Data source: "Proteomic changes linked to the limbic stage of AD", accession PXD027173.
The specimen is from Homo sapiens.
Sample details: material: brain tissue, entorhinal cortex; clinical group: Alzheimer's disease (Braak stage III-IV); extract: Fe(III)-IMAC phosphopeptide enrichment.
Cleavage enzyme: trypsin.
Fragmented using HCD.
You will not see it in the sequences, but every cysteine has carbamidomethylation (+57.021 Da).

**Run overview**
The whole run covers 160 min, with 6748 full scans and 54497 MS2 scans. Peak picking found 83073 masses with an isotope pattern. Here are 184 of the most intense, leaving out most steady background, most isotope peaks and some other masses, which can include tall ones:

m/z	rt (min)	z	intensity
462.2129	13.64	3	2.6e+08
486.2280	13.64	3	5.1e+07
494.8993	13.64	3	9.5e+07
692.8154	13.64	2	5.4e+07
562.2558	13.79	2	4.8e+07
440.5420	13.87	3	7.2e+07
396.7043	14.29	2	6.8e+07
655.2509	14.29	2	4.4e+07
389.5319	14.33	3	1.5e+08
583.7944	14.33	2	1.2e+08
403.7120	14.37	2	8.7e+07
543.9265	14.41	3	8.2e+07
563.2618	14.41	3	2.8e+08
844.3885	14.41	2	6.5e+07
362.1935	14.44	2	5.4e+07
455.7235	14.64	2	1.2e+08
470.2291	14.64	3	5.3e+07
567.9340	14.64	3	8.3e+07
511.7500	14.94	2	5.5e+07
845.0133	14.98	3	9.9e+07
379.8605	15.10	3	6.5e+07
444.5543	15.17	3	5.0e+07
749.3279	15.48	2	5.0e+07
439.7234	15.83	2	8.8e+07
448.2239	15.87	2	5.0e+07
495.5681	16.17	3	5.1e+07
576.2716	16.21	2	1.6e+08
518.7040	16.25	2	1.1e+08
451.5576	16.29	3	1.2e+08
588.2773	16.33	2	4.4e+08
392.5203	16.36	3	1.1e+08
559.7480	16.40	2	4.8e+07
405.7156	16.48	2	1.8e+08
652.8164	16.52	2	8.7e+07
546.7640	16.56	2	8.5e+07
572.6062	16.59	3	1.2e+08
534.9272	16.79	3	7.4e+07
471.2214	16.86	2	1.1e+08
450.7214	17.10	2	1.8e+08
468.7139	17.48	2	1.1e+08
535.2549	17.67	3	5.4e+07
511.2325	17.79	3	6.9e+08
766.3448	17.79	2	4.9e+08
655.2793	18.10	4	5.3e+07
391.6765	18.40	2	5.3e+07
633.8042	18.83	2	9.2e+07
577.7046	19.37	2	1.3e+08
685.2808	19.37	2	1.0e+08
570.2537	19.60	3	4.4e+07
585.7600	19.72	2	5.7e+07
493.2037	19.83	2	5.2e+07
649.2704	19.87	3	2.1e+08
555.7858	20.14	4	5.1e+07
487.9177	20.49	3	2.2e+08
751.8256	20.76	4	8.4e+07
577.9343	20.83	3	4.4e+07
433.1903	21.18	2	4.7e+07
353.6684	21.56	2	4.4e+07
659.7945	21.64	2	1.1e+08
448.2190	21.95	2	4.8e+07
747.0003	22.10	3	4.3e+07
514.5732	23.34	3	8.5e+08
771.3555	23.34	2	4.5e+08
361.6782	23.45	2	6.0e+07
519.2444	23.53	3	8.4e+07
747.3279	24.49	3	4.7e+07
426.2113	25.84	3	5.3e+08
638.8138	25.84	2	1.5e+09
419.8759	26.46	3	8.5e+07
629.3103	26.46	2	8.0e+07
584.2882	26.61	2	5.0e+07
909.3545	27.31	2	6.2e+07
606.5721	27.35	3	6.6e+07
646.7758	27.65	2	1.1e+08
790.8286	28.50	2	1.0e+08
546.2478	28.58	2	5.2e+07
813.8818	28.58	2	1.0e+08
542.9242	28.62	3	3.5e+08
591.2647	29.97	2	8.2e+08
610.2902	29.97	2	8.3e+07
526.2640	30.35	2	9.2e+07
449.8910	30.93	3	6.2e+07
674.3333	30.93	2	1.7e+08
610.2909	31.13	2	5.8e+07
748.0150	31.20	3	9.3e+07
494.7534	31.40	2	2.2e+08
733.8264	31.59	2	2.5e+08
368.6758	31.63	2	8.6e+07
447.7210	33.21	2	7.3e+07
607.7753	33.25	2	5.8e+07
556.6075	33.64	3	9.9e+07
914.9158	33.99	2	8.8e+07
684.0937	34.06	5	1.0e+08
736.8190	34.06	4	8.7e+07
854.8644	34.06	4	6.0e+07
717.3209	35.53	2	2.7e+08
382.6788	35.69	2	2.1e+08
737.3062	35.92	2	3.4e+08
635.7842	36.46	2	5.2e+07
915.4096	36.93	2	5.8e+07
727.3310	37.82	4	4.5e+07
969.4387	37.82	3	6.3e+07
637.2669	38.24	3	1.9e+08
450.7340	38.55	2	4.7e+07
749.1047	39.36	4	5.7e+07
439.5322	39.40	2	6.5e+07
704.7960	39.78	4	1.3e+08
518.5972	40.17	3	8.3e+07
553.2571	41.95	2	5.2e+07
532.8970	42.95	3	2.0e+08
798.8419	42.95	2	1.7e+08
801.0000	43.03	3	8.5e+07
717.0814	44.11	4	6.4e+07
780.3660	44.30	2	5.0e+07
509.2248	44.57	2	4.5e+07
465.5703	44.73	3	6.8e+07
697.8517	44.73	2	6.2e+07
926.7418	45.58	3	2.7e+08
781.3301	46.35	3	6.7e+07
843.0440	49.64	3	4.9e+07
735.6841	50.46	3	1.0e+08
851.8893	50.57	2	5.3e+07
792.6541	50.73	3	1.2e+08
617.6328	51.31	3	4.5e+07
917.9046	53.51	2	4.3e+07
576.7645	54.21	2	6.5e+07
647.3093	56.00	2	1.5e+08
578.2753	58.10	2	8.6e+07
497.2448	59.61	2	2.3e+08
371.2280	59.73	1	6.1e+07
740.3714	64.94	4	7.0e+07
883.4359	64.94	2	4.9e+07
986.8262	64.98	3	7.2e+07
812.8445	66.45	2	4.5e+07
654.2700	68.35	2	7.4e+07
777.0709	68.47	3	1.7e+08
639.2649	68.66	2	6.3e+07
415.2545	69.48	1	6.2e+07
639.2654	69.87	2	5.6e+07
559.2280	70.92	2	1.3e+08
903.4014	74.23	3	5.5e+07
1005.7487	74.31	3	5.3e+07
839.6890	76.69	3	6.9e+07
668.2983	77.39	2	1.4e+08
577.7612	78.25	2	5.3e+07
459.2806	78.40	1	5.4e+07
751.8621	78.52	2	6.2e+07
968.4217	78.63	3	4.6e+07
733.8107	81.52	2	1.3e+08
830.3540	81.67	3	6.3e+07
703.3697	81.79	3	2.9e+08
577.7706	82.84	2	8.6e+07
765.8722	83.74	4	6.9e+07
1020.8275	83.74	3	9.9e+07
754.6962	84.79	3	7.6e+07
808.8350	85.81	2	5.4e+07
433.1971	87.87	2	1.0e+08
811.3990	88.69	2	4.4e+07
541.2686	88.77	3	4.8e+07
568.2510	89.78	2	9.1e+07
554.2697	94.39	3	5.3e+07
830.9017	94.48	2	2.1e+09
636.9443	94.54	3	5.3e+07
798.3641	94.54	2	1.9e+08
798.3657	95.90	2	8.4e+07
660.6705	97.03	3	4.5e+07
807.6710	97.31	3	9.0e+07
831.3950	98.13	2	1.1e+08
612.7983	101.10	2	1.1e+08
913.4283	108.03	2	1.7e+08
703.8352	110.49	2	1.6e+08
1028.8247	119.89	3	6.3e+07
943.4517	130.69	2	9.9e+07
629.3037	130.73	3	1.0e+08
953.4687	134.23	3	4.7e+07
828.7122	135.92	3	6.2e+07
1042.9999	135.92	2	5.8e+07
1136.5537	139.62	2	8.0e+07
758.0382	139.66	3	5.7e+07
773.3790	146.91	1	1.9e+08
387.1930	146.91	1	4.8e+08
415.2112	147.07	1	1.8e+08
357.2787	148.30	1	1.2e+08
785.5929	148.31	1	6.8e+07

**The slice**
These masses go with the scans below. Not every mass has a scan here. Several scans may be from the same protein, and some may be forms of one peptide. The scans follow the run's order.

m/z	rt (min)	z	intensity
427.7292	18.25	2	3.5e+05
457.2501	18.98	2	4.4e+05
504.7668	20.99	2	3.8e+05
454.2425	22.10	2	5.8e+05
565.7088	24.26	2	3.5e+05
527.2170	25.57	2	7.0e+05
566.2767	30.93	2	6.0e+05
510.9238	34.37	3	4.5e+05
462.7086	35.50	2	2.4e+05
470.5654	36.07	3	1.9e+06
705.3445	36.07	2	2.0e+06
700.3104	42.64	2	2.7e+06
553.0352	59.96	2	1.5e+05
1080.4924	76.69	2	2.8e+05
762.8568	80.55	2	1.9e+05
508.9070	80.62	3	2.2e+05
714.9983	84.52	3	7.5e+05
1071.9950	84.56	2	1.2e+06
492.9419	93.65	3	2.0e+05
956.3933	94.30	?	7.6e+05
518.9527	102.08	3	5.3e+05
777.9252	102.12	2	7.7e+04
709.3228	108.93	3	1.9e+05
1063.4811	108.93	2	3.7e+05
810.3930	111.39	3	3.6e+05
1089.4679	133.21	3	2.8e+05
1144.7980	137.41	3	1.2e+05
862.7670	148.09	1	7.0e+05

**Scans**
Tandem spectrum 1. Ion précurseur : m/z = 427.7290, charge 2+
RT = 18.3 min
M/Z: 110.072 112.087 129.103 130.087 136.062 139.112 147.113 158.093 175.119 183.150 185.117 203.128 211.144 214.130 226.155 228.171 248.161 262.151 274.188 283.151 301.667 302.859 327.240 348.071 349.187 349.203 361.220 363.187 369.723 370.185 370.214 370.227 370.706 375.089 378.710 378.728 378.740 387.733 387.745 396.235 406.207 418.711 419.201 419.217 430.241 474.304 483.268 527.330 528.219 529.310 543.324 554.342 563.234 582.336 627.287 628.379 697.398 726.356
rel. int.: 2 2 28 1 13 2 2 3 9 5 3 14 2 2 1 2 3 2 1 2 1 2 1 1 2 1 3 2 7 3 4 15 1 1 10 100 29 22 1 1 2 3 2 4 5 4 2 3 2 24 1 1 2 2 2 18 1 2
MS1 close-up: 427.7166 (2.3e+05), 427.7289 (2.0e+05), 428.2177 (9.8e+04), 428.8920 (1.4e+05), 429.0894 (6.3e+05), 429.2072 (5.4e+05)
Ranking: {"KVVS(+79.97)VSR": "99%"}
Ion assignments: 175.119 y1, 262.151 y2, 361.220 y3, 528.219 y4, 627.287 y5, 726.356 y6, 228.171 b2, 327.240 b3, 158.093 y1-NH3, 430.241 y4-H3PO4, 529.310 y5-H3PO4, 628.379 y6-H3PO4, 211.144 b2-NH3, 378.740 precursor-H3PO4++, 419.217 precursor-NH3++, 112.087 immonium R-NH3

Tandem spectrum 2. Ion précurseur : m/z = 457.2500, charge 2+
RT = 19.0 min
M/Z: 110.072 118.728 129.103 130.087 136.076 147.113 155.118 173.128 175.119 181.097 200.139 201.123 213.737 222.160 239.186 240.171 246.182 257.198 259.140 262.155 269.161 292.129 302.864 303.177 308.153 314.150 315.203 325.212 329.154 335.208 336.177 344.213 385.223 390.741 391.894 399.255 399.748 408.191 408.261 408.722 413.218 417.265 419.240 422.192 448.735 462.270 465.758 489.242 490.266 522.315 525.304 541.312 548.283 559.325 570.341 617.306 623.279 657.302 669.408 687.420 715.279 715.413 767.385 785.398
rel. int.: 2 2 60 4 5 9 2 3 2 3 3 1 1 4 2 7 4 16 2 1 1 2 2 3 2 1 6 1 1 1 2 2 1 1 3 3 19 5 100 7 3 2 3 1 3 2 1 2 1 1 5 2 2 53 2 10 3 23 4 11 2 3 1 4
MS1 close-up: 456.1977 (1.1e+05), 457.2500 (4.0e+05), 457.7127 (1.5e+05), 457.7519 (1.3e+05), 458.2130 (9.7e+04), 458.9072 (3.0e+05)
Ranking: {"KKPFS(+79.97)VK": "99%"}
Ion assignments: 147.113 y1, 246.182 y2, 657.302 y5, 329.154 y5++, 785.398 y6, 257.198 b2, 767.385 b6, 129.103 y1-H2O, 130.087 y1-NH3, 315.203 y3-H3PO4, 462.270 y4-H3PO4, 559.325 y5-H3PO4, 687.420 y6-H3PO4, 344.213 y6-H3PO4++, 239.186 b2-H2O, 240.171 b2-NH3, 570.341 b5-H3PO4, 669.408 b6-H3PO4, 335.208 b6-H3PO4++, 408.261 precursor-H3PO4++, 448.735 precursor-NH3++

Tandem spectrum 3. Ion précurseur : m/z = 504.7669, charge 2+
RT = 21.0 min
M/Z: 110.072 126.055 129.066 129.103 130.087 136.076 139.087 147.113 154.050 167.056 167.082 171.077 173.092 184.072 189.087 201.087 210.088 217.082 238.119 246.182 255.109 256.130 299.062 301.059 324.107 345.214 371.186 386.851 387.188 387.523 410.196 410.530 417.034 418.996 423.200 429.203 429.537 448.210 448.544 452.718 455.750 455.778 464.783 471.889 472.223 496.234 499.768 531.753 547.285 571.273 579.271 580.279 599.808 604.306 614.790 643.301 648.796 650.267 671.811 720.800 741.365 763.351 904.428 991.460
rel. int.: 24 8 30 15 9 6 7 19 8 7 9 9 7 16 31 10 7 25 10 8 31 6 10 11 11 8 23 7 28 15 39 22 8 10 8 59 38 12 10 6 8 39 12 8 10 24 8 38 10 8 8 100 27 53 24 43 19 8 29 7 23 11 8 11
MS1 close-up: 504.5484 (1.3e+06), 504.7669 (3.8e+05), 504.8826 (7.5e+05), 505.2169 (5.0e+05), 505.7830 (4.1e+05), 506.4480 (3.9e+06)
Ranking: {"RS(+79.97)PTQIVK": "50%", "PS(+79.97)ALSRAVK": "15%", "something else": "35%"}
Ion assignments (top candidate): 147.113 y1, 246.182 y2, 324.107 b2, 650.267 b5, 763.351 b6, 129.103 y1-H2O, 130.087 y1-NH3, 423.200 b7-NH3++, 455.778 precursor-H3PO4++

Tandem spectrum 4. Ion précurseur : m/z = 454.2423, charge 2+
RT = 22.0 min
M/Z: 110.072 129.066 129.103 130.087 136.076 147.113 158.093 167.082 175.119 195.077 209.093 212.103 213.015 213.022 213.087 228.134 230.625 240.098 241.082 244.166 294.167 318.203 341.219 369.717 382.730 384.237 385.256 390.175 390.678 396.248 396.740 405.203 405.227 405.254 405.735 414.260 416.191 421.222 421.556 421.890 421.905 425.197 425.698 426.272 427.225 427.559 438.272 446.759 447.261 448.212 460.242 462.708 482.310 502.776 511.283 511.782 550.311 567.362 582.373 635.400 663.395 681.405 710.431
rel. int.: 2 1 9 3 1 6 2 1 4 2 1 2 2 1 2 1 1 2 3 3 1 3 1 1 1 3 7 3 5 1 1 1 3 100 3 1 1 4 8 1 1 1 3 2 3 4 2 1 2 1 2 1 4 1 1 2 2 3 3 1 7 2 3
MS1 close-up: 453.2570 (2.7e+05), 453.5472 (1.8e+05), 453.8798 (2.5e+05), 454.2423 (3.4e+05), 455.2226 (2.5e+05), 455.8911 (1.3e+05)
Ranking: {"VQRPS(+79.97)LK": "98%"}
Ion assignments: 147.113 y1, 228.134 b2, 384.237 b3, 129.103 y1-H2O, 130.087 y1-NH3, 426.272 y4-H3PO4, 582.373 y5-H3PO4, 710.431 y6-H3PO4, 550.311 b5-H3PO4, 663.395 b6-H3PO4, 405.254 precursor-H3PO4++

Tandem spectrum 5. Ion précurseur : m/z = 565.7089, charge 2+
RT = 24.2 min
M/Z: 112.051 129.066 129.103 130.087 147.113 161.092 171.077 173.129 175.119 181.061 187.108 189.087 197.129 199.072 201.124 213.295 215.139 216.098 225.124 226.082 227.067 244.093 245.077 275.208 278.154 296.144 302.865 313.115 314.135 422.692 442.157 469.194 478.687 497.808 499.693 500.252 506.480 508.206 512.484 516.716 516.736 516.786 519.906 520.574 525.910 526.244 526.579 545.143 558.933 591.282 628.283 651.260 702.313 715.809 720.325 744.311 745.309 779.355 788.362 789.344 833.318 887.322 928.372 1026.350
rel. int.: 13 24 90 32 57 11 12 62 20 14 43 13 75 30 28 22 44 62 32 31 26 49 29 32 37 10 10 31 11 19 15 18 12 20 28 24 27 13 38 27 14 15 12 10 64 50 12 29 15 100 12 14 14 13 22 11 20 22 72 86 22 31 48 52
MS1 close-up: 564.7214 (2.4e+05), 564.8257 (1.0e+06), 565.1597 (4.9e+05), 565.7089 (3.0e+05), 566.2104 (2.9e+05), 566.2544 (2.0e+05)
Ranking: {"NES(+79.97)EPSEMK": "99%"}
Ion assignments: 147.113 y1, 278.154 y2, 591.282 y5, 296.144 y5++, 720.325 y6, 887.322 y7, 244.093 b2, 129.103 y1-H2O, 130.087 y1-NH3, 702.313 y6-H2O, 789.344 y7-H3PO4, 226.082 b2-H2O, 227.067 b2-NH3, 313.115 b3-H3PO4, 442.157 b4-H3PO4, 216.098 a2, 516.716 precursor-H3PO4++, 314.135 internal-EPS

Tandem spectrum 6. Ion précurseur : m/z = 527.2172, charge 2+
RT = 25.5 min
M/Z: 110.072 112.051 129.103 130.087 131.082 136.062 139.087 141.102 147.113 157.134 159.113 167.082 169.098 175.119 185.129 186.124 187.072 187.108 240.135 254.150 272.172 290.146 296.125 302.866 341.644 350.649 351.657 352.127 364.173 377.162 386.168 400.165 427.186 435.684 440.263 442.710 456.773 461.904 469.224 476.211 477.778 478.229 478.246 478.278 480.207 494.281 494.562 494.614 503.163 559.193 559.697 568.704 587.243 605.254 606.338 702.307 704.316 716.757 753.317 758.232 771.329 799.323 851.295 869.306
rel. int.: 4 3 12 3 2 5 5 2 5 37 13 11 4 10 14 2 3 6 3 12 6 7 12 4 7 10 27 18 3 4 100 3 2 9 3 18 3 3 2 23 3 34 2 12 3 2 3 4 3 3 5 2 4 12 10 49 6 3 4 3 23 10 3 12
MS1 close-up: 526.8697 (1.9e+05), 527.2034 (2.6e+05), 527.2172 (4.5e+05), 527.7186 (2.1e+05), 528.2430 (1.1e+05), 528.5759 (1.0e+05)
Ranking: {"AIS(+79.97)PEGEDR": "99%"}
Ion assignments: 175.119 y1, 290.146 y2, 476.211 y4, 605.254 y5, 702.307 y6, 351.657 y6++, 869.306 y7, 185.129 b2, 352.127 b3, 587.243 y5-H2O, 771.329 y7-H3PO4, 851.295 y7-H2O, 386.168 y7-H3PO4++, 442.710 y8-H3PO4++, 254.150 b3-H3PO4, 157.134 a2, 478.229 precursor-H3PO4++, 187.072 internal-EG

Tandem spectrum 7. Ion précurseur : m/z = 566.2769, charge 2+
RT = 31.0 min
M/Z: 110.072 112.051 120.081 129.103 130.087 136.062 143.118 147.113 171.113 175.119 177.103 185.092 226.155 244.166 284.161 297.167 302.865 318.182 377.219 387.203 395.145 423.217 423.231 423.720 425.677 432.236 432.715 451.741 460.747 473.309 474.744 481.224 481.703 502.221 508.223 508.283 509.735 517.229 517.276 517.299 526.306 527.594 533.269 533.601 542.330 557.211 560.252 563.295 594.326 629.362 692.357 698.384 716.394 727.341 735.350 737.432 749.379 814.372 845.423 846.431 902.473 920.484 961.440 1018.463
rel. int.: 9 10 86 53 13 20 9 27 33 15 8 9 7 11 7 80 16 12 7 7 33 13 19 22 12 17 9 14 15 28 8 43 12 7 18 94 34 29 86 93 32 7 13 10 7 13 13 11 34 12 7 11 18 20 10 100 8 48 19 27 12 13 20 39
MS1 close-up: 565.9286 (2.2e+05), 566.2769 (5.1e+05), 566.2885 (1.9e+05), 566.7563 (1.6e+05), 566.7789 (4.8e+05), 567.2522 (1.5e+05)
Ranking: {"LGFSSS(+79.97)PTKK": "95%"}
Ion assignments: 147.113 y1, 473.309 y4, 727.341 y6, 814.372 y7, 961.440 y8, 481.224 y8++, 1018.463 y9, 509.735 y9++, 171.113 b2, 318.182 b3, 129.103 y1-H2O, 130.087 y1-NH3, 542.330 y5-H3PO4, 629.362 y6-H3PO4, 716.394 y7-H3PO4, 432.236 y8-H3PO4++, 920.484 y9-H3PO4, 460.747 y9-H3PO4++, 387.203 b4-H2O, 143.118 a2, 120.081 immonium F

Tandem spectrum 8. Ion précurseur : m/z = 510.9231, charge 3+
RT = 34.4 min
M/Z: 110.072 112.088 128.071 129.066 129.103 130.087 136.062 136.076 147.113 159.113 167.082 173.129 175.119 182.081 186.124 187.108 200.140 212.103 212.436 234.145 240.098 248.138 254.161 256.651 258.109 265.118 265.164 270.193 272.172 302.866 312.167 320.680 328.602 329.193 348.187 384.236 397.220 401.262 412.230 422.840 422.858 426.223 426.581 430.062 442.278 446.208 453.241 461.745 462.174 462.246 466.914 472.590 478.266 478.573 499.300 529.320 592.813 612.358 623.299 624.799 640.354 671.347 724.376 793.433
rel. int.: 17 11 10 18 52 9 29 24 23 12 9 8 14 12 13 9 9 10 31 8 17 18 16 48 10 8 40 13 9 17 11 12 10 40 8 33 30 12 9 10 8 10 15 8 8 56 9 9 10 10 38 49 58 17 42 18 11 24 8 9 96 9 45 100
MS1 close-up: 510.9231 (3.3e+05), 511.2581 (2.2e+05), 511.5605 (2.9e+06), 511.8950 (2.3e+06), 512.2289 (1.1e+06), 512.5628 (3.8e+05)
Ranking: {"RLNQQPS(+79.97)QGLGPR": "99%"}
Ion assignments: 175.119 y1, 272.172 y2, 329.193 y3, 442.278 y4, 499.300 y5, 446.208 y8++, 270.193 b2, 384.236 b3, 256.651 b4++, 640.354 b5, 320.680 b5++, 254.161 y2-H2O, 312.167 y3-NH3, 793.433 y8-H3PO4, 397.220 y8-H3PO4++, 248.138 b4-NH3++, 612.358 a5, 478.266 precursor-H3PO4+++, 112.088 immonium R-NH3

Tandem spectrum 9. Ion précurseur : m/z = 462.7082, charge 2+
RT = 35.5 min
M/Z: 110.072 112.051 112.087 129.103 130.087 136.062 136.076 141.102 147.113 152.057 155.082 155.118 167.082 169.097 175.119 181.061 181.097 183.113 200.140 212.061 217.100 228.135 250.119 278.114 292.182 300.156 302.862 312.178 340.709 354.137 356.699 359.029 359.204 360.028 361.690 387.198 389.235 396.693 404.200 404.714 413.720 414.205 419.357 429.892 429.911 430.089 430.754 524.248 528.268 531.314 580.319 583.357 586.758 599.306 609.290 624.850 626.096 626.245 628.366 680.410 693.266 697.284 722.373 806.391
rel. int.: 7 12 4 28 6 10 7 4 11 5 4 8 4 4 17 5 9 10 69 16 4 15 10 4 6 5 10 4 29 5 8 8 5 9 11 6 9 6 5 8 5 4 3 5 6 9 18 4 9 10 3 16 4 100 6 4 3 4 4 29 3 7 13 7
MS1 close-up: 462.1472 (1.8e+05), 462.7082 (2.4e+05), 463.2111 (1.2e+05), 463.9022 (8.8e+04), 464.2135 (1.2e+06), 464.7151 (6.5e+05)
Ranking: {"NIAS(+79.97)FHR": "99%"}
Ion assignments: 175.119 y1, 312.178 y2, 626.245 y4, 697.284 y5, 228.135 b2, 528.268 y4-H3PO4, 599.306 y5-H3PO4, 300.156 y5-H3PO4++, 356.699 y6-H3PO4++, 200.140 a2, 413.720 precursor-H3PO4++, 110.072 immonium H, 112.087 immonium R-NH3

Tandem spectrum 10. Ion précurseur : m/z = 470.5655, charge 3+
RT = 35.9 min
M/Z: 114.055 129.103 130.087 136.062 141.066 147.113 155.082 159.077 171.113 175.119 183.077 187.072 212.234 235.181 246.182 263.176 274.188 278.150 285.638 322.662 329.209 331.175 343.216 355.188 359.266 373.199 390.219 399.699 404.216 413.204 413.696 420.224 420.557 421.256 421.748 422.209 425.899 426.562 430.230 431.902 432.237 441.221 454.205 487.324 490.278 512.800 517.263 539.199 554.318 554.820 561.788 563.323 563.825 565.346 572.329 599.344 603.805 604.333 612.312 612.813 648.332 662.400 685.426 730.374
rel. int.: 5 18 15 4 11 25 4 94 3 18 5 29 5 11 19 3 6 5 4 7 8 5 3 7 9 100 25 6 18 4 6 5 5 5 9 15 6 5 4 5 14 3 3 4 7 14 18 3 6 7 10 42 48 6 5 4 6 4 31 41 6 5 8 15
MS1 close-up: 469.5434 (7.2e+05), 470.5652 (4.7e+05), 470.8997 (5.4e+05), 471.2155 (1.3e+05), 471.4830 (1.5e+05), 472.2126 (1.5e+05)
Ranking: {"DATNRS(+79.97)PTQIVK": "98%"}
Ion assignments: 147.113 y1, 246.182 y2, 359.266 y3, 487.324 y4, 685.426 y6, 343.216 y6++, 561.788 y9++, 612.312 y10++, 187.072 b2, 129.103 y1-H2O, 130.087 y1-NH3, 512.800 y9-H3PO4++, 563.323 y10-H3PO4++, 159.077 a2, 539.199 internal-TNRS(+79.97), 563.825 y10-H3PO4++ M+1, 612.813 y10++ M+1

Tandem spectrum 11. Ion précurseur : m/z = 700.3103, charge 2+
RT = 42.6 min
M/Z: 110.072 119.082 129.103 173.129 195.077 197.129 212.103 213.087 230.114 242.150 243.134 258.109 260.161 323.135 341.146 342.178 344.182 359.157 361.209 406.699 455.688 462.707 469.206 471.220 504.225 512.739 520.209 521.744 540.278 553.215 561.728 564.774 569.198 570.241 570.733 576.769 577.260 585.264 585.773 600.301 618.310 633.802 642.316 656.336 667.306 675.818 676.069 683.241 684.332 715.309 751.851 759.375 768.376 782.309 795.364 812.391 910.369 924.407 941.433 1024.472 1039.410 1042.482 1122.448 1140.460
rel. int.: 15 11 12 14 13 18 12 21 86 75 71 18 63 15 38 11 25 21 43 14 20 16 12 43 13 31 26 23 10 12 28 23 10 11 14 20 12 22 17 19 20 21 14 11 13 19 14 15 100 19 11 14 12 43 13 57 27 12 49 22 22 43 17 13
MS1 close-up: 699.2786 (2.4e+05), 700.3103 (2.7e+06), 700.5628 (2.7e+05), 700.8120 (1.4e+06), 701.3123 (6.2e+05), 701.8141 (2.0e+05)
Ranking: {"SGS(+79.97)KENVQETQI": "65%", "S(+79.97)GSKENVQETQI": "30%"}
Ion assignments (top candidate): 260.161 y2, 361.209 y3, 618.310 y5, 569.198 b5, 683.241 b6, 782.309 b7, 910.369 b8, 455.688 b8++, 1039.410 b9, 520.209 b9++, 1140.460 b10, 570.733 b10++, 242.150 y2-H2O, 243.134 y2-NH3, 344.182 y3-NH3, 600.301 y5-H2O, 342.178 b4-H3PO4, 471.220 b5-H3PO4, 585.264 b6-H3PO4, 684.332 b7-H3PO4, 812.391 b8-H3PO4, 406.699 b8-H3PO4++, 941.433 b9-H3PO4, 1042.482 b10-H3PO4, 1122.448 b10-H2O, 521.744 b10-H3PO4++, 561.728 b10-H2O++, 585.773 b11-H3PO4++, 212.103 internal-TQ-H2O, 230.114 internal-TQ, 258.109 internal-QE, 341.146 internal-QET-H2O, 359.157 internal-QET

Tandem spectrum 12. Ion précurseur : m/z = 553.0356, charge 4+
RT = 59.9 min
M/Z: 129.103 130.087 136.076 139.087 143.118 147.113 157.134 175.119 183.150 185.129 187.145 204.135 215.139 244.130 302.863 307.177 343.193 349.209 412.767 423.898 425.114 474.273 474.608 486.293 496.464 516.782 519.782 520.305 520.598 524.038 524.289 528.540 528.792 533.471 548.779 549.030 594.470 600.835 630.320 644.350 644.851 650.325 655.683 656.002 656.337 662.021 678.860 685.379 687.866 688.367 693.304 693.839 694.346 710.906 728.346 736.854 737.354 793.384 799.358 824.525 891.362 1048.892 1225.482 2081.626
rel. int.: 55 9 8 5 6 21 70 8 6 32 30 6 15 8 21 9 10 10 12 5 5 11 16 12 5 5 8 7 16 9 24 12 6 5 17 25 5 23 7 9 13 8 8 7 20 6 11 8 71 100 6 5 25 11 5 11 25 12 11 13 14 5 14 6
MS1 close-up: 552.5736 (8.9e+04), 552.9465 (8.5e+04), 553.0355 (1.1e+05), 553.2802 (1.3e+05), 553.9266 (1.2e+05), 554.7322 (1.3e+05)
Ranking: {"KN(+0.98)Y(+79.97)KSSPEIQEPIKPLEK": "45%", "something else": "55%"}
Ion assignments: 147.113 y1, 486.293 y4, 824.525 y7, 412.767 y7++, 710.906 y12++, 474.273 y12+++, 656.002 y16+++, 694.346 y17+++, 244.130 b2, 693.304 b11++, 129.103 y1-H2O, 130.087 y1-NH3, 528.540 precursor-H3PO4++++, 548.779 precursor-NH3++++, 136.076 immonium Y, 474.608 y12+++ M+1, 528.792 precursor-H3PO4++++ M+1, 549.030 precursor-NH3++++ M+1

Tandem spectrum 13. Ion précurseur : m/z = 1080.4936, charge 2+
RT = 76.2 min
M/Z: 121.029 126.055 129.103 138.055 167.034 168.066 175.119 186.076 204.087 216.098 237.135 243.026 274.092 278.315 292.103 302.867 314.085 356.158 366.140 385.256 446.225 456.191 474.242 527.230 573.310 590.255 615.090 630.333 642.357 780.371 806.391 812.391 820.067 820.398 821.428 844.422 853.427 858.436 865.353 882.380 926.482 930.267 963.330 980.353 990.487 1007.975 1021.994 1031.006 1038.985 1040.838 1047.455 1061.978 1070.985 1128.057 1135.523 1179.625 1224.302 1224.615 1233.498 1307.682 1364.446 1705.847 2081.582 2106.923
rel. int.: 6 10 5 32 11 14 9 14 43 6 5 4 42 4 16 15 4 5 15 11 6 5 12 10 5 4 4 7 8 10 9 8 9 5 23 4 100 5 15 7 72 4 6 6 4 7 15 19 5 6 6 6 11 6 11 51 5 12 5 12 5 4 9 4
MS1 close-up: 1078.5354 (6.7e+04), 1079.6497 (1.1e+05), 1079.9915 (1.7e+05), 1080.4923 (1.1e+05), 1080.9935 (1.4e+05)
Ranking: {"QSGT(+79.97)PPGM(+15.99)GAPGVPGAAGVGGAGGR picked at isotope +1": "85%", "QS(+79.97)GTPPGM(+15.99)GAPGVPGAAGVGGAGGR picked at isotope +1": "5%"}
Ion assignments (top candidate): 175.119 y1, 474.242 y6, 573.310 y7, 630.333 y8, 926.482 y12, 1179.625 y15, 1307.682 y17, 1705.847 y21, 853.427 y21++, 216.098 b2, 980.353 b10, 1233.498 b13, 821.428 y21-CH4SO++, 356.158 b4-H3PO4, 882.380 b10-H3PO4, 963.330 b10-NH3, 1135.523 b13-H3PO4, 1031.006 precursor-H3PO4++, 1070.985 precursor-H2O++, 456.191 internal-PPGM(+15.99)G, 527.230 internal-PPGM(+15.99)GA

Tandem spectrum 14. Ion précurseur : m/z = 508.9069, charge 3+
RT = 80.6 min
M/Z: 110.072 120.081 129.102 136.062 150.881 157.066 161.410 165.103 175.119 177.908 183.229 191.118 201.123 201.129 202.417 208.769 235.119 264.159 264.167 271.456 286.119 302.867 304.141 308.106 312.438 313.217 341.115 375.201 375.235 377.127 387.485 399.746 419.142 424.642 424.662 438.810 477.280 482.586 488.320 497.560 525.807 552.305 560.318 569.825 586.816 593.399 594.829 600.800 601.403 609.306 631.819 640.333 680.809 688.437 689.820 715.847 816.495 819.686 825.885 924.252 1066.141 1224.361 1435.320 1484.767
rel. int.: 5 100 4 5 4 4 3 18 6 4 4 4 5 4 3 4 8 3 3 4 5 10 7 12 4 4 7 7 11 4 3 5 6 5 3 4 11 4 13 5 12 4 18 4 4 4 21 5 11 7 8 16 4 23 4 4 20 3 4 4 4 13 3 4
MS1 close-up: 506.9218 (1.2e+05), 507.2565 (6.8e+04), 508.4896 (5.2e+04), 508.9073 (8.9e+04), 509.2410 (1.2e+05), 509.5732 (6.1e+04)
Ranking: {"FCS(+79.97)PHQSLLSIR": "99%"}
Ion assignments: 175.119 y1, 375.235 y3, 488.320 y4, 601.403 y5, 688.437 y6, 816.495 y7, 477.280 y8++, 525.807 y9++, 609.306 y10++, 308.106 b2, 419.142 b6++, 399.746 y7-H2O++, 560.318 y10-H3PO4++, 640.333 y11-H3PO4++, 680.809 y11-NH3++, 377.127 b3-H3PO4, 201.123 internal-SL, 235.119 internal-PH, 110.072 immonium H, 120.081 immonium F

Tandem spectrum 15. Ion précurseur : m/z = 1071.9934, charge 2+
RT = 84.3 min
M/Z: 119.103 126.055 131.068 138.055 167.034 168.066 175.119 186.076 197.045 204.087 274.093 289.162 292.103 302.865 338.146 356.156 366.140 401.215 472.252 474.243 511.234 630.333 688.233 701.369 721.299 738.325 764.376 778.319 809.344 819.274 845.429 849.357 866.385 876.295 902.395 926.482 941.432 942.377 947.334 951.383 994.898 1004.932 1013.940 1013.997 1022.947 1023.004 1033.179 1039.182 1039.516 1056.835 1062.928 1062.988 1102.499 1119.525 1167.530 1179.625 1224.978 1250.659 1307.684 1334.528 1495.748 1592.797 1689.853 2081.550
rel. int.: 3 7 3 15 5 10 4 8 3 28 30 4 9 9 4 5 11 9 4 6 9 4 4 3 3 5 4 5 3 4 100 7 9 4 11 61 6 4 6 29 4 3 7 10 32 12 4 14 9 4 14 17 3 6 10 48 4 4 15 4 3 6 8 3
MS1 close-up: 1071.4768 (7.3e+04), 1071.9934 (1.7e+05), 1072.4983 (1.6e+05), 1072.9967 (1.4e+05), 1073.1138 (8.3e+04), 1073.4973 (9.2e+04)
Ranking: {"QSGT(+79.97)PPGMGAPGVPGAAGVGGAGGR": "75%", "QS(+79.97)GTPPGMGAPGVPGAAGVGGAGGR": "25%"}
Ion assignments (top candidate): 175.119 y1, 289.162 y3, 474.243 y6, 630.333 y8, 701.369 y9, 926.482 y12, 1179.625 y15, 1250.659 y16, 1307.684 y17, 1495.748 y19, 1592.797 y20, 1689.853 y21, 845.429 y21++, 356.156 b4-H3PO4, 688.233 b7-NH3, 738.325 b8-H3PO4, 819.274 b8-NH3, 876.295 b9-NH3, 866.385 b10-H3PO4, 947.334 b10-NH3, 1119.525 b13-H3PO4, 1023.004 precursor-H3PO4++, 1062.988 precursor-H2O++, 511.234 internal-PPGMGA

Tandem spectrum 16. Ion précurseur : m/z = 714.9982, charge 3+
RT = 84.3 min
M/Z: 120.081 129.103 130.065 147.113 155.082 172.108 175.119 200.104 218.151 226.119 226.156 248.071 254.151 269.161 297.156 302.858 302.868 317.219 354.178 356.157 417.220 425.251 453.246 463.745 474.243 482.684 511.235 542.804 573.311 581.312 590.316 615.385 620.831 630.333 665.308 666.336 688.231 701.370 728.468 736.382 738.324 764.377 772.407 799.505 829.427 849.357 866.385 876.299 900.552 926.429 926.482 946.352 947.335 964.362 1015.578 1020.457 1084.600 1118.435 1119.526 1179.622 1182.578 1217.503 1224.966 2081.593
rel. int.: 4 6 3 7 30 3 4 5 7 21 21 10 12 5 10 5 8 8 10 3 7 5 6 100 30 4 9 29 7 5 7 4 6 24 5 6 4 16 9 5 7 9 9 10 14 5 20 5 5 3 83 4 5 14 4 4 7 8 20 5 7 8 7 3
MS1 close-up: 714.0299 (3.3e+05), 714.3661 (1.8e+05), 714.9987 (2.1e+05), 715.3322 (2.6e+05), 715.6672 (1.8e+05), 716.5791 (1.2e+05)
Ranking: {"QSGT(+79.97)PPGMGAPGVPGAAGVGGAGGR": "85%", "QS(+79.97)GTPPGMGAPGVPGAAGVGGAGGR": "15%"}
Ion assignments (top candidate): 175.119 y1, 417.220 y5, 474.243 y6, 573.311 y7, 630.333 y8, 701.370 y9, 772.407 y10, 829.427 y11, 926.482 y12, 463.745 y12++, 1179.622 y15, 590.316 y15++, 964.362 b10, 1118.435 b12, 1217.503 b13, 356.157 b4-H3PO4, 688.231 b7-NH3, 738.324 b8-H3PO4, 876.299 b9-NH3, 866.385 b10-H3PO4, 946.352 b10-H2O, 947.335 b10-NH3, 1020.457 b12-H3PO4, 1119.526 b13-H3PO4, 155.082 internal-PG, 200.104 internal-GAA, 226.119 internal-GAP, 254.151 internal-PGV, 297.156 internal-PGAA, 354.178 internal-PGAAG, 453.246 internal-PGAAGV, 511.235 internal-PPGMGA

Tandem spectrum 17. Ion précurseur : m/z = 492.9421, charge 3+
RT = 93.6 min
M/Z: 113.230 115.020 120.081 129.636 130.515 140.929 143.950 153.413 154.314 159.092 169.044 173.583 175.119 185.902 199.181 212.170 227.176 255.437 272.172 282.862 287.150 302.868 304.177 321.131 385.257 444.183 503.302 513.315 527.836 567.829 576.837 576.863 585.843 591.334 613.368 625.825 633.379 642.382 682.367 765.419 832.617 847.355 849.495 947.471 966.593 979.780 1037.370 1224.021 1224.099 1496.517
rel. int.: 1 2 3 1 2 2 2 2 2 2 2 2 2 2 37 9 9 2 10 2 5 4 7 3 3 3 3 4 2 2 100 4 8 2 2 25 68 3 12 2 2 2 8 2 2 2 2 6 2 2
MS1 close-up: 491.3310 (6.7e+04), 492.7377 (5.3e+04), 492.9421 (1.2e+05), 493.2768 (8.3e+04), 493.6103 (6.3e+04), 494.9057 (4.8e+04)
Ranking: {"ILFRPVAS(+79.97)QLPR": "99%"}
Ion assignments: 175.119 y1, 272.172 y2, 385.257 y3, 513.315 y4, 947.471 y8, 625.825 y10++, 682.367 y11++, 227.176 b2, 849.495 y8-H3PO4, 503.302 y9-H3PO4++, 576.837 y10-H3PO4++, 633.379 y11-H3PO4++, 199.181 a2, 304.177 internal-FR, 120.081 immonium F

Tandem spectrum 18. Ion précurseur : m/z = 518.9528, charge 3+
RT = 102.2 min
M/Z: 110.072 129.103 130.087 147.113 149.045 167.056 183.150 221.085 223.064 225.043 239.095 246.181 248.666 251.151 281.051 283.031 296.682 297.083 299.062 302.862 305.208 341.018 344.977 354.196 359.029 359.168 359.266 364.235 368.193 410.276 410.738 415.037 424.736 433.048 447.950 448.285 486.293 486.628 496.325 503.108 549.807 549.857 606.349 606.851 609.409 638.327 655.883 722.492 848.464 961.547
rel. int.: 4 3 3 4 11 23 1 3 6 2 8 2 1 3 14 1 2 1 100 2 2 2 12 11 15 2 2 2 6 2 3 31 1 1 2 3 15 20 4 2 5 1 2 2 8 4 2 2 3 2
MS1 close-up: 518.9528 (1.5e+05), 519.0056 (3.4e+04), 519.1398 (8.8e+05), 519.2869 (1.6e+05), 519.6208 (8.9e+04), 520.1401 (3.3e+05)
Ranking: {"DSRPLS(+79.97)PILHIVK": "99%"}
Ion assignments: 147.113 y1, 246.181 y2, 359.266 y3, 496.325 y4, 248.666 y4++, 609.409 y5, 305.208 y5++, 722.492 y6, 410.276 y7++, 359.168 b3, 129.103 y1-H2O, 130.087 y1-NH3, 549.857 y10-H3PO4++, 638.327 b6-H3PO4, 368.193 b7-H3PO4++, 848.464 b8-H3PO4, 424.736 b8-H3PO4++, 961.547 b9-H3PO4, 549.807 b10-H3PO4++, 606.349 b11-H3PO4++, 655.883 b12-H3PO4++, 486.293 precursor-H3PO4+++, 364.235 internal-ILH, 110.072 immonium H, 486.628 precursor-H3PO4+++ M+1, 606.851 b11-H3PO4++ M+1

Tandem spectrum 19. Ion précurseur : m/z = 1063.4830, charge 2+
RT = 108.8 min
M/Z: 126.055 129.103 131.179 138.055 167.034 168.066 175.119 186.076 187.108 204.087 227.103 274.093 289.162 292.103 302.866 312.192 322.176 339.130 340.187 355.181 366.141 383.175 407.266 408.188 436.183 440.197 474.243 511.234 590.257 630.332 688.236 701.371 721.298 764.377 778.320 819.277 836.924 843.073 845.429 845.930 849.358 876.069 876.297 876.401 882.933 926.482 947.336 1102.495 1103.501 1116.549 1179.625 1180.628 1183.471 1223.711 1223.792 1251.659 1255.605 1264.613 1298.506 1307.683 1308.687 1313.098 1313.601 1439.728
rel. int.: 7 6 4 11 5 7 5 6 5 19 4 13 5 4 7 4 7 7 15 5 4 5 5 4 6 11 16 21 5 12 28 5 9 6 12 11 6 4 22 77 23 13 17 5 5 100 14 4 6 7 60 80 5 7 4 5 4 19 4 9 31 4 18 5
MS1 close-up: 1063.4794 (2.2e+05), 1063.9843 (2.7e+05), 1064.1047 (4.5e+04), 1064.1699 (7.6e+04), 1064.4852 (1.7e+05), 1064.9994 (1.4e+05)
Compared with scan 16, this peptide measures about 17.02 Da lighter. The peaks in common include scan 16's y1, y6, y8, y9, y12 and y15. Moved by the same mass: scan 16's b10 to 947.336.
Ranking: {"(-17.03)-QSGT(+79.97)PPGMGAPGVPGAAGVGGAGGR": "90%", "(-17.03)-QS(+79.97)GTPPGMGAPGVPGAAGVGGAGGR": "5%"}
Ion assignments (top candidate): 175.119 y1, 289.162 y3, 474.243 y6, 630.332 y8, 701.371 y9, 926.482 y12, 1179.625 y15, 1307.683 y17, 845.429 y21++, 688.236 b7, 819.277 b8, 876.297 b9, 947.336 b10, 836.924 y21-NH3++, 339.130 b4-H3PO4, 436.183 b5-H3PO4, 590.257 b7-H3PO4, 721.298 b8-H3PO4, 778.320 b9-H3PO4, 849.358 b10-H3PO4, 1102.495 b13-H3PO4, 383.175 internal-PPGM, 440.197 internal-PPGMG, 511.234 internal-PPGMGA, 1180.628 y15 M+1

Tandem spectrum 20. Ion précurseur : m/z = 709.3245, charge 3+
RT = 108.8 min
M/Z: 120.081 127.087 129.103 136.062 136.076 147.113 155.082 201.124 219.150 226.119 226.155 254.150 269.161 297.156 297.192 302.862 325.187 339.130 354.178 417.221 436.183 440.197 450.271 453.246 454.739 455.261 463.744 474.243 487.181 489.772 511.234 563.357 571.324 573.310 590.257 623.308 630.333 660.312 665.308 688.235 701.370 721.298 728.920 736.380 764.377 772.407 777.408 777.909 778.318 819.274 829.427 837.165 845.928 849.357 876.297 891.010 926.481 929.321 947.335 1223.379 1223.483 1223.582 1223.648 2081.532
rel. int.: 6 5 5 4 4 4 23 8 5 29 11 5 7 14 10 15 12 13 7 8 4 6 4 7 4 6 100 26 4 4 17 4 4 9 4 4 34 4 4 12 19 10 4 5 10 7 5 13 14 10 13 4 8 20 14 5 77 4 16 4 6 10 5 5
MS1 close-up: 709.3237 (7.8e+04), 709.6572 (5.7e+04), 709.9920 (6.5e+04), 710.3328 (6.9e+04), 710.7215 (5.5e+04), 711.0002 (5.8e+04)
The same neutral mass as scan 19, in a different charge state and at about the same time. The peaks in common include scan 19's b7, b8, b9, b10, y6, y8, y9 and y12.
Ranking: {"(-17.03)-QSGT(+79.97)PPGMGAPGVPGAAGVGGAGGR": "85%", "(-17.03)-QS(+79.97)GTPPGMGAPGVPGAAGVGGAGGR": "15%"}
Ion assignments (top candidate): 417.221 y5, 474.243 y6, 573.310 y7, 630.333 y8, 701.370 y9, 772.407 y10, 829.427 y11, 926.481 y12, 463.744 y12++, 688.235 b7, 819.274 b8, 876.297 b9, 947.335 b10, 339.130 b4-H3PO4, 436.183 b5-H3PO4, 590.257 b7-H3PO4, 721.298 b8-H3PO4, 778.318 b9-H3PO4, 849.357 b10-H3PO4, 929.321 b10-H2O, 127.087 internal-PG-CO, 155.082 internal-PG, 226.119 internal-GAP, 254.150 internal-PGV, 297.156 internal-PGAA, 325.187 internal-APGV, 354.178 internal-PGAAG, 440.197 internal-PPGMG, 453.246 internal-PGAAGV, 511.234 internal-PPGMGA

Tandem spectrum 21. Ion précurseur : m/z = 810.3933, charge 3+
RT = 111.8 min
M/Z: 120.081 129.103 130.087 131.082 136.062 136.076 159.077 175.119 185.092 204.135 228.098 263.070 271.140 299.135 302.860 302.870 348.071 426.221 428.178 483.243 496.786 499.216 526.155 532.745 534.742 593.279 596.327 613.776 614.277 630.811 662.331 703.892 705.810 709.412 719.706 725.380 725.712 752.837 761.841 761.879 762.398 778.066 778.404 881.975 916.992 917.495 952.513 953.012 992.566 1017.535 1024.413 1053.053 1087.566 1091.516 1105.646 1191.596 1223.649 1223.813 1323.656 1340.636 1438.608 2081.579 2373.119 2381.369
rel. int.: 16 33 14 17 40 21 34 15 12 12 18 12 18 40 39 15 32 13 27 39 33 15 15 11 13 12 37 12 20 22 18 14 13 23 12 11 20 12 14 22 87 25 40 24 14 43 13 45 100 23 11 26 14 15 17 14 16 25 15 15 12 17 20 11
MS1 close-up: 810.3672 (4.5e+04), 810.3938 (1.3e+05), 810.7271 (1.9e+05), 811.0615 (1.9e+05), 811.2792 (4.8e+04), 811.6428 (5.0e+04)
Ranking: {"SAS(+79.97)AEAANEIHYIPSVLIGGHGR": "95%"}
Ion assignments: 175.119 y1, 426.221 y4, 483.243 y5, 596.327 y6, 709.412 y7, 992.566 y10, 496.786 y10++, 1105.646 y11, 916.992 y17++, 952.513 y18++, 159.077 b2, 526.155 b5, 228.098 b3-H3PO4, 299.135 b4-H3PO4, 428.178 b5-H3PO4, 499.216 b6-H3PO4, 613.776 b12-H3PO4++, 131.082 a2, 136.076 immonium Y

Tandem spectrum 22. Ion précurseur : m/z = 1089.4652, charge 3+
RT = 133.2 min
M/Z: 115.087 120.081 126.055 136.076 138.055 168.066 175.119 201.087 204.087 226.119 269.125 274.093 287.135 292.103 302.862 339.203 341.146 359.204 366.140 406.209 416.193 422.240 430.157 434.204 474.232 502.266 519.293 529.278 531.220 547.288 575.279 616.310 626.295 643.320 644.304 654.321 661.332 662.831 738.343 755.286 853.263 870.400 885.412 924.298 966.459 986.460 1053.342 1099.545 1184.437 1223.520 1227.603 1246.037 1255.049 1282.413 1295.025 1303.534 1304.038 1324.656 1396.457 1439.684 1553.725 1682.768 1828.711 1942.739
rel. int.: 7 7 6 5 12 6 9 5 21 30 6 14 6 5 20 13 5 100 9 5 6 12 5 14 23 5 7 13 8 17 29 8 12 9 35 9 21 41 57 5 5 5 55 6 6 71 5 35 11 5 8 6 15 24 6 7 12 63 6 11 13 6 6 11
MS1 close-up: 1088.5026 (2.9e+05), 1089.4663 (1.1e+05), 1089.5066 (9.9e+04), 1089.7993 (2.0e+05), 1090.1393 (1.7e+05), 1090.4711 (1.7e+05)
Ranking: {"AGSAFLNPEGDS(+79.97)GTEAENDPQLTFYTDPSR": "70%", "AGSAFLNPEGDSGT(+79.97)EAENDPQLTFYTDPSR": "30%"}
Ion assignments (top candidate): 175.119 y1, 359.204 y3, 474.232 y4, 575.279 y5, 738.343 y6, 885.412 y7, 986.460 y8, 1099.545 y9, 1227.603 y10, 1324.656 y11, 662.831 y11++, 1439.684 y12, 1553.725 y13, 1682.768 y14, 1303.534 y23++, 287.135 b4, 434.204 b5, 547.288 b6, 661.332 b7, 1942.739 b19, 654.321 y11-NH3++, 1295.025 y23-NH3++, 269.125 b4-H2O, 416.193 b5-H2O, 529.278 b6-H2O, 643.320 b7-H2O, 644.304 b7-NH3, 870.400 b9-NH3, 406.209 a5, 519.293 a6, 201.087 internal-EA, 226.119 internal-PQ, 339.203 internal-PQL, 341.146 internal-NPE, 430.157 internal-AEND, 120.081 immonium F, 136.076 immonium Y, 1304.038 y23++ M+1

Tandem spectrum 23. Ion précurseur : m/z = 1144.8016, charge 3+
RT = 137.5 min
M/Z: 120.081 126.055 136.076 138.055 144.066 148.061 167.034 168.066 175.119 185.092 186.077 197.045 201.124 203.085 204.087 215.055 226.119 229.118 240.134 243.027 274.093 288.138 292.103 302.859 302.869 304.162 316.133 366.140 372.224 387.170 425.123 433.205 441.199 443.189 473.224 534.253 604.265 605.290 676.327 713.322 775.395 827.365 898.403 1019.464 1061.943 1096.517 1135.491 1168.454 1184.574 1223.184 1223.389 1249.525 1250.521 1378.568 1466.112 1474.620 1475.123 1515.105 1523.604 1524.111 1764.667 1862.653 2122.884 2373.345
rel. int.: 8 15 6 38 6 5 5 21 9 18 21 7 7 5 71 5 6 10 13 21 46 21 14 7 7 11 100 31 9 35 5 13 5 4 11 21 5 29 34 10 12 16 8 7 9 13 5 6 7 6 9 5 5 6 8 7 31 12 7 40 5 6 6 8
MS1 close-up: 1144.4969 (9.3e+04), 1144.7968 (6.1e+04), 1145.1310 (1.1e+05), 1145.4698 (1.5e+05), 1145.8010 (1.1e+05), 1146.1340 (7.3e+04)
Ranking: {"(+42.01)-AAMAPGGSGSGGGVNPFLSDS(+79.97)DEDDDEVAATEER": "40%", "(+42.01)-AAMAPGGSGSGGGVNPFLS(+79.97)DSDEDDDEVAATEER": "25%", "(+42.01)-AAMAPGGS(+79.97)GSGGGVNPFLSDSDEDDDEVAATEER": "10%", "(+42.01)-AAMAPGGSGS(+79.97)GGGVNPFLSDSDEDDDEVAATEER": "10%"}
Ion assignments (top candidate): 175.119 y1, 304.162 y2, 433.205 y3, 534.253 y4, 605.290 y5, 676.327 y6, 775.395 y7, 1019.464 y9, 1249.525 y11, 1378.568 y12, 1862.653 y16, 1523.604 y30++, 185.092 b2, 316.133 b3, 387.170 b4, 1764.667 y16-H3PO4, 1474.620 y30-H3PO4++, 1515.105 y30-NH3++, 288.138 a3, 226.119 internal-APG, 443.189 internal-PGGSGS, 120.081 immonium F, 1250.521 y11 M+1

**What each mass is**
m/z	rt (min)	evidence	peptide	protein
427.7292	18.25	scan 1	KVVS(+79.97)VSR	GNL1
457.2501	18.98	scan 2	KKPFS(+79.97)VK	GNL1
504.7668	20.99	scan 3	RS(+79.97)PTQIVK (uncertain)	ARHGAP32, if the peptide is right
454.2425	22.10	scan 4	VQRPS(+79.97)LK	AHNAK2 (or a close relative)
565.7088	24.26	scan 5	NES(+79.97)EPSEMK	ARHGAP32
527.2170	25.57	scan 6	AIS(+79.97)PEGEDR	ARHGAP32
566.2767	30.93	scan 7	LGFSSS(+79.97)PTKK	AHNAK2
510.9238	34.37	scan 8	RLNQQPS(+79.97)QGLGPR	GNL1
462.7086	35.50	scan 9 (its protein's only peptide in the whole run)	NIAS(+79.97)FHR	ANKRD27 (rests on one peptide)
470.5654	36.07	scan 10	DATNRS(+79.97)PTQIVK	ARHGAP32
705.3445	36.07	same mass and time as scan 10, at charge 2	DATNRS(+79.97)PTQIVK	ARHGAP32
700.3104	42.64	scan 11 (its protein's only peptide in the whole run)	SGS(+79.97)KENVQETQI (site uncertain)	LRRC4B (rests on one peptide)
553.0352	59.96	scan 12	KN(+0.98)Y(+79.97)KSSPEIQEPIKPLEK (only a guess)	RELCH, if the peptide is right
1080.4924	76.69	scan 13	QSGT(+79.97)PPGM(+15.99)GAPGVPGAAGVGGAGGR picked at isotope +1 (site uncertain)	RELCH
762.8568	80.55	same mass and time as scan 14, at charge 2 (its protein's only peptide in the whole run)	FCS(+79.97)PHQSLLSIR	SCN3A (rests on one peptide)
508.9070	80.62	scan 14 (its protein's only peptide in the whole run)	FCS(+79.97)PHQSLLSIR	SCN3A (rests on one peptide)
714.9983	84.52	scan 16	QSGT(+79.97)PPGMGAPGVPGAAGVGGAGGR (site uncertain)	RELCH
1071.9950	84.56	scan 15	QSGT(+79.97)PPGMGAPGVPGAAGVGGAGGR (site uncertain)	RELCH
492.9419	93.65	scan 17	ILFRPVAS(+79.97)QLPR	PHB1
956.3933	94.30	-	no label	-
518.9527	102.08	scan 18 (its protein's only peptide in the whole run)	DSRPLS(+79.97)PILHIVK	SEC24B (rests on one peptide)
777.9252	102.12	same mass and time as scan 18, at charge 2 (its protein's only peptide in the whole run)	DSRPLS(+79.97)PILHIVK	SEC24B (rests on one peptide)
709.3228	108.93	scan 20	(-17.03)-QSGT(+79.97)PPGMGAPGVPGAAGVGGAGGR (site uncertain)	RELCH
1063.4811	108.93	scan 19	(-17.03)-QSGT(+79.97)PPGMGAPGVPGAAGVGGAGGR (site uncertain)	RELCH
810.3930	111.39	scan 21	SAS(+79.97)AEAANEIHYIPSVLIGGHGR	ASTN1
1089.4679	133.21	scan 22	AGSAFLNPEGDS(+79.97)GTEAENDPQLTFYTDPSR (site uncertain)	ASTN1
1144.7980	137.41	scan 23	(+42.01)-AAMAPGGSGSGGGVNPFLSDS(+79.97)DEDDDEVAATEER (site uncertain)	RELCH
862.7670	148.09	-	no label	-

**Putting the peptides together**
- Scans 1, 2 and 8: 3 peptides of Guanine nucleotide-binding protein-like 1 (GNL1, P36915). These scans cover residues 4-10, 62-74 and 384-390 of its 607 residues.
- Scans 4 and 7: 2 peptides of Protein AHNAK2 (AHNAK2, Q8IVF2). These scans cover residues 761-767 and 5702-5711 of its 5795 residues. 1 of the peptides could also come from a close relative.
- Scans 5, 6 and 10: 3 peptides of Rho GTPase-activating protein 32 (ARHGAP32, A7KAX9). These scans cover residues 680-688, 947-958 and 1818-1826 of its 2087 residues. Scan 3 may belong here too.
- Scans 13, 15, 16, 19, 20 and 23: 2 peptides of RAB11-binding protein RELCH (RELCH, Q9P260). These scans cover residues 2-35 and 140-164 of its 1216 residues. Scan 12 may belong here too.
- Scans 21 and 22: 2 peptides of Astrotactin-1 (ASTN1, O14525). These scans cover residues 192-214 and 338-367 of its 1302 residues.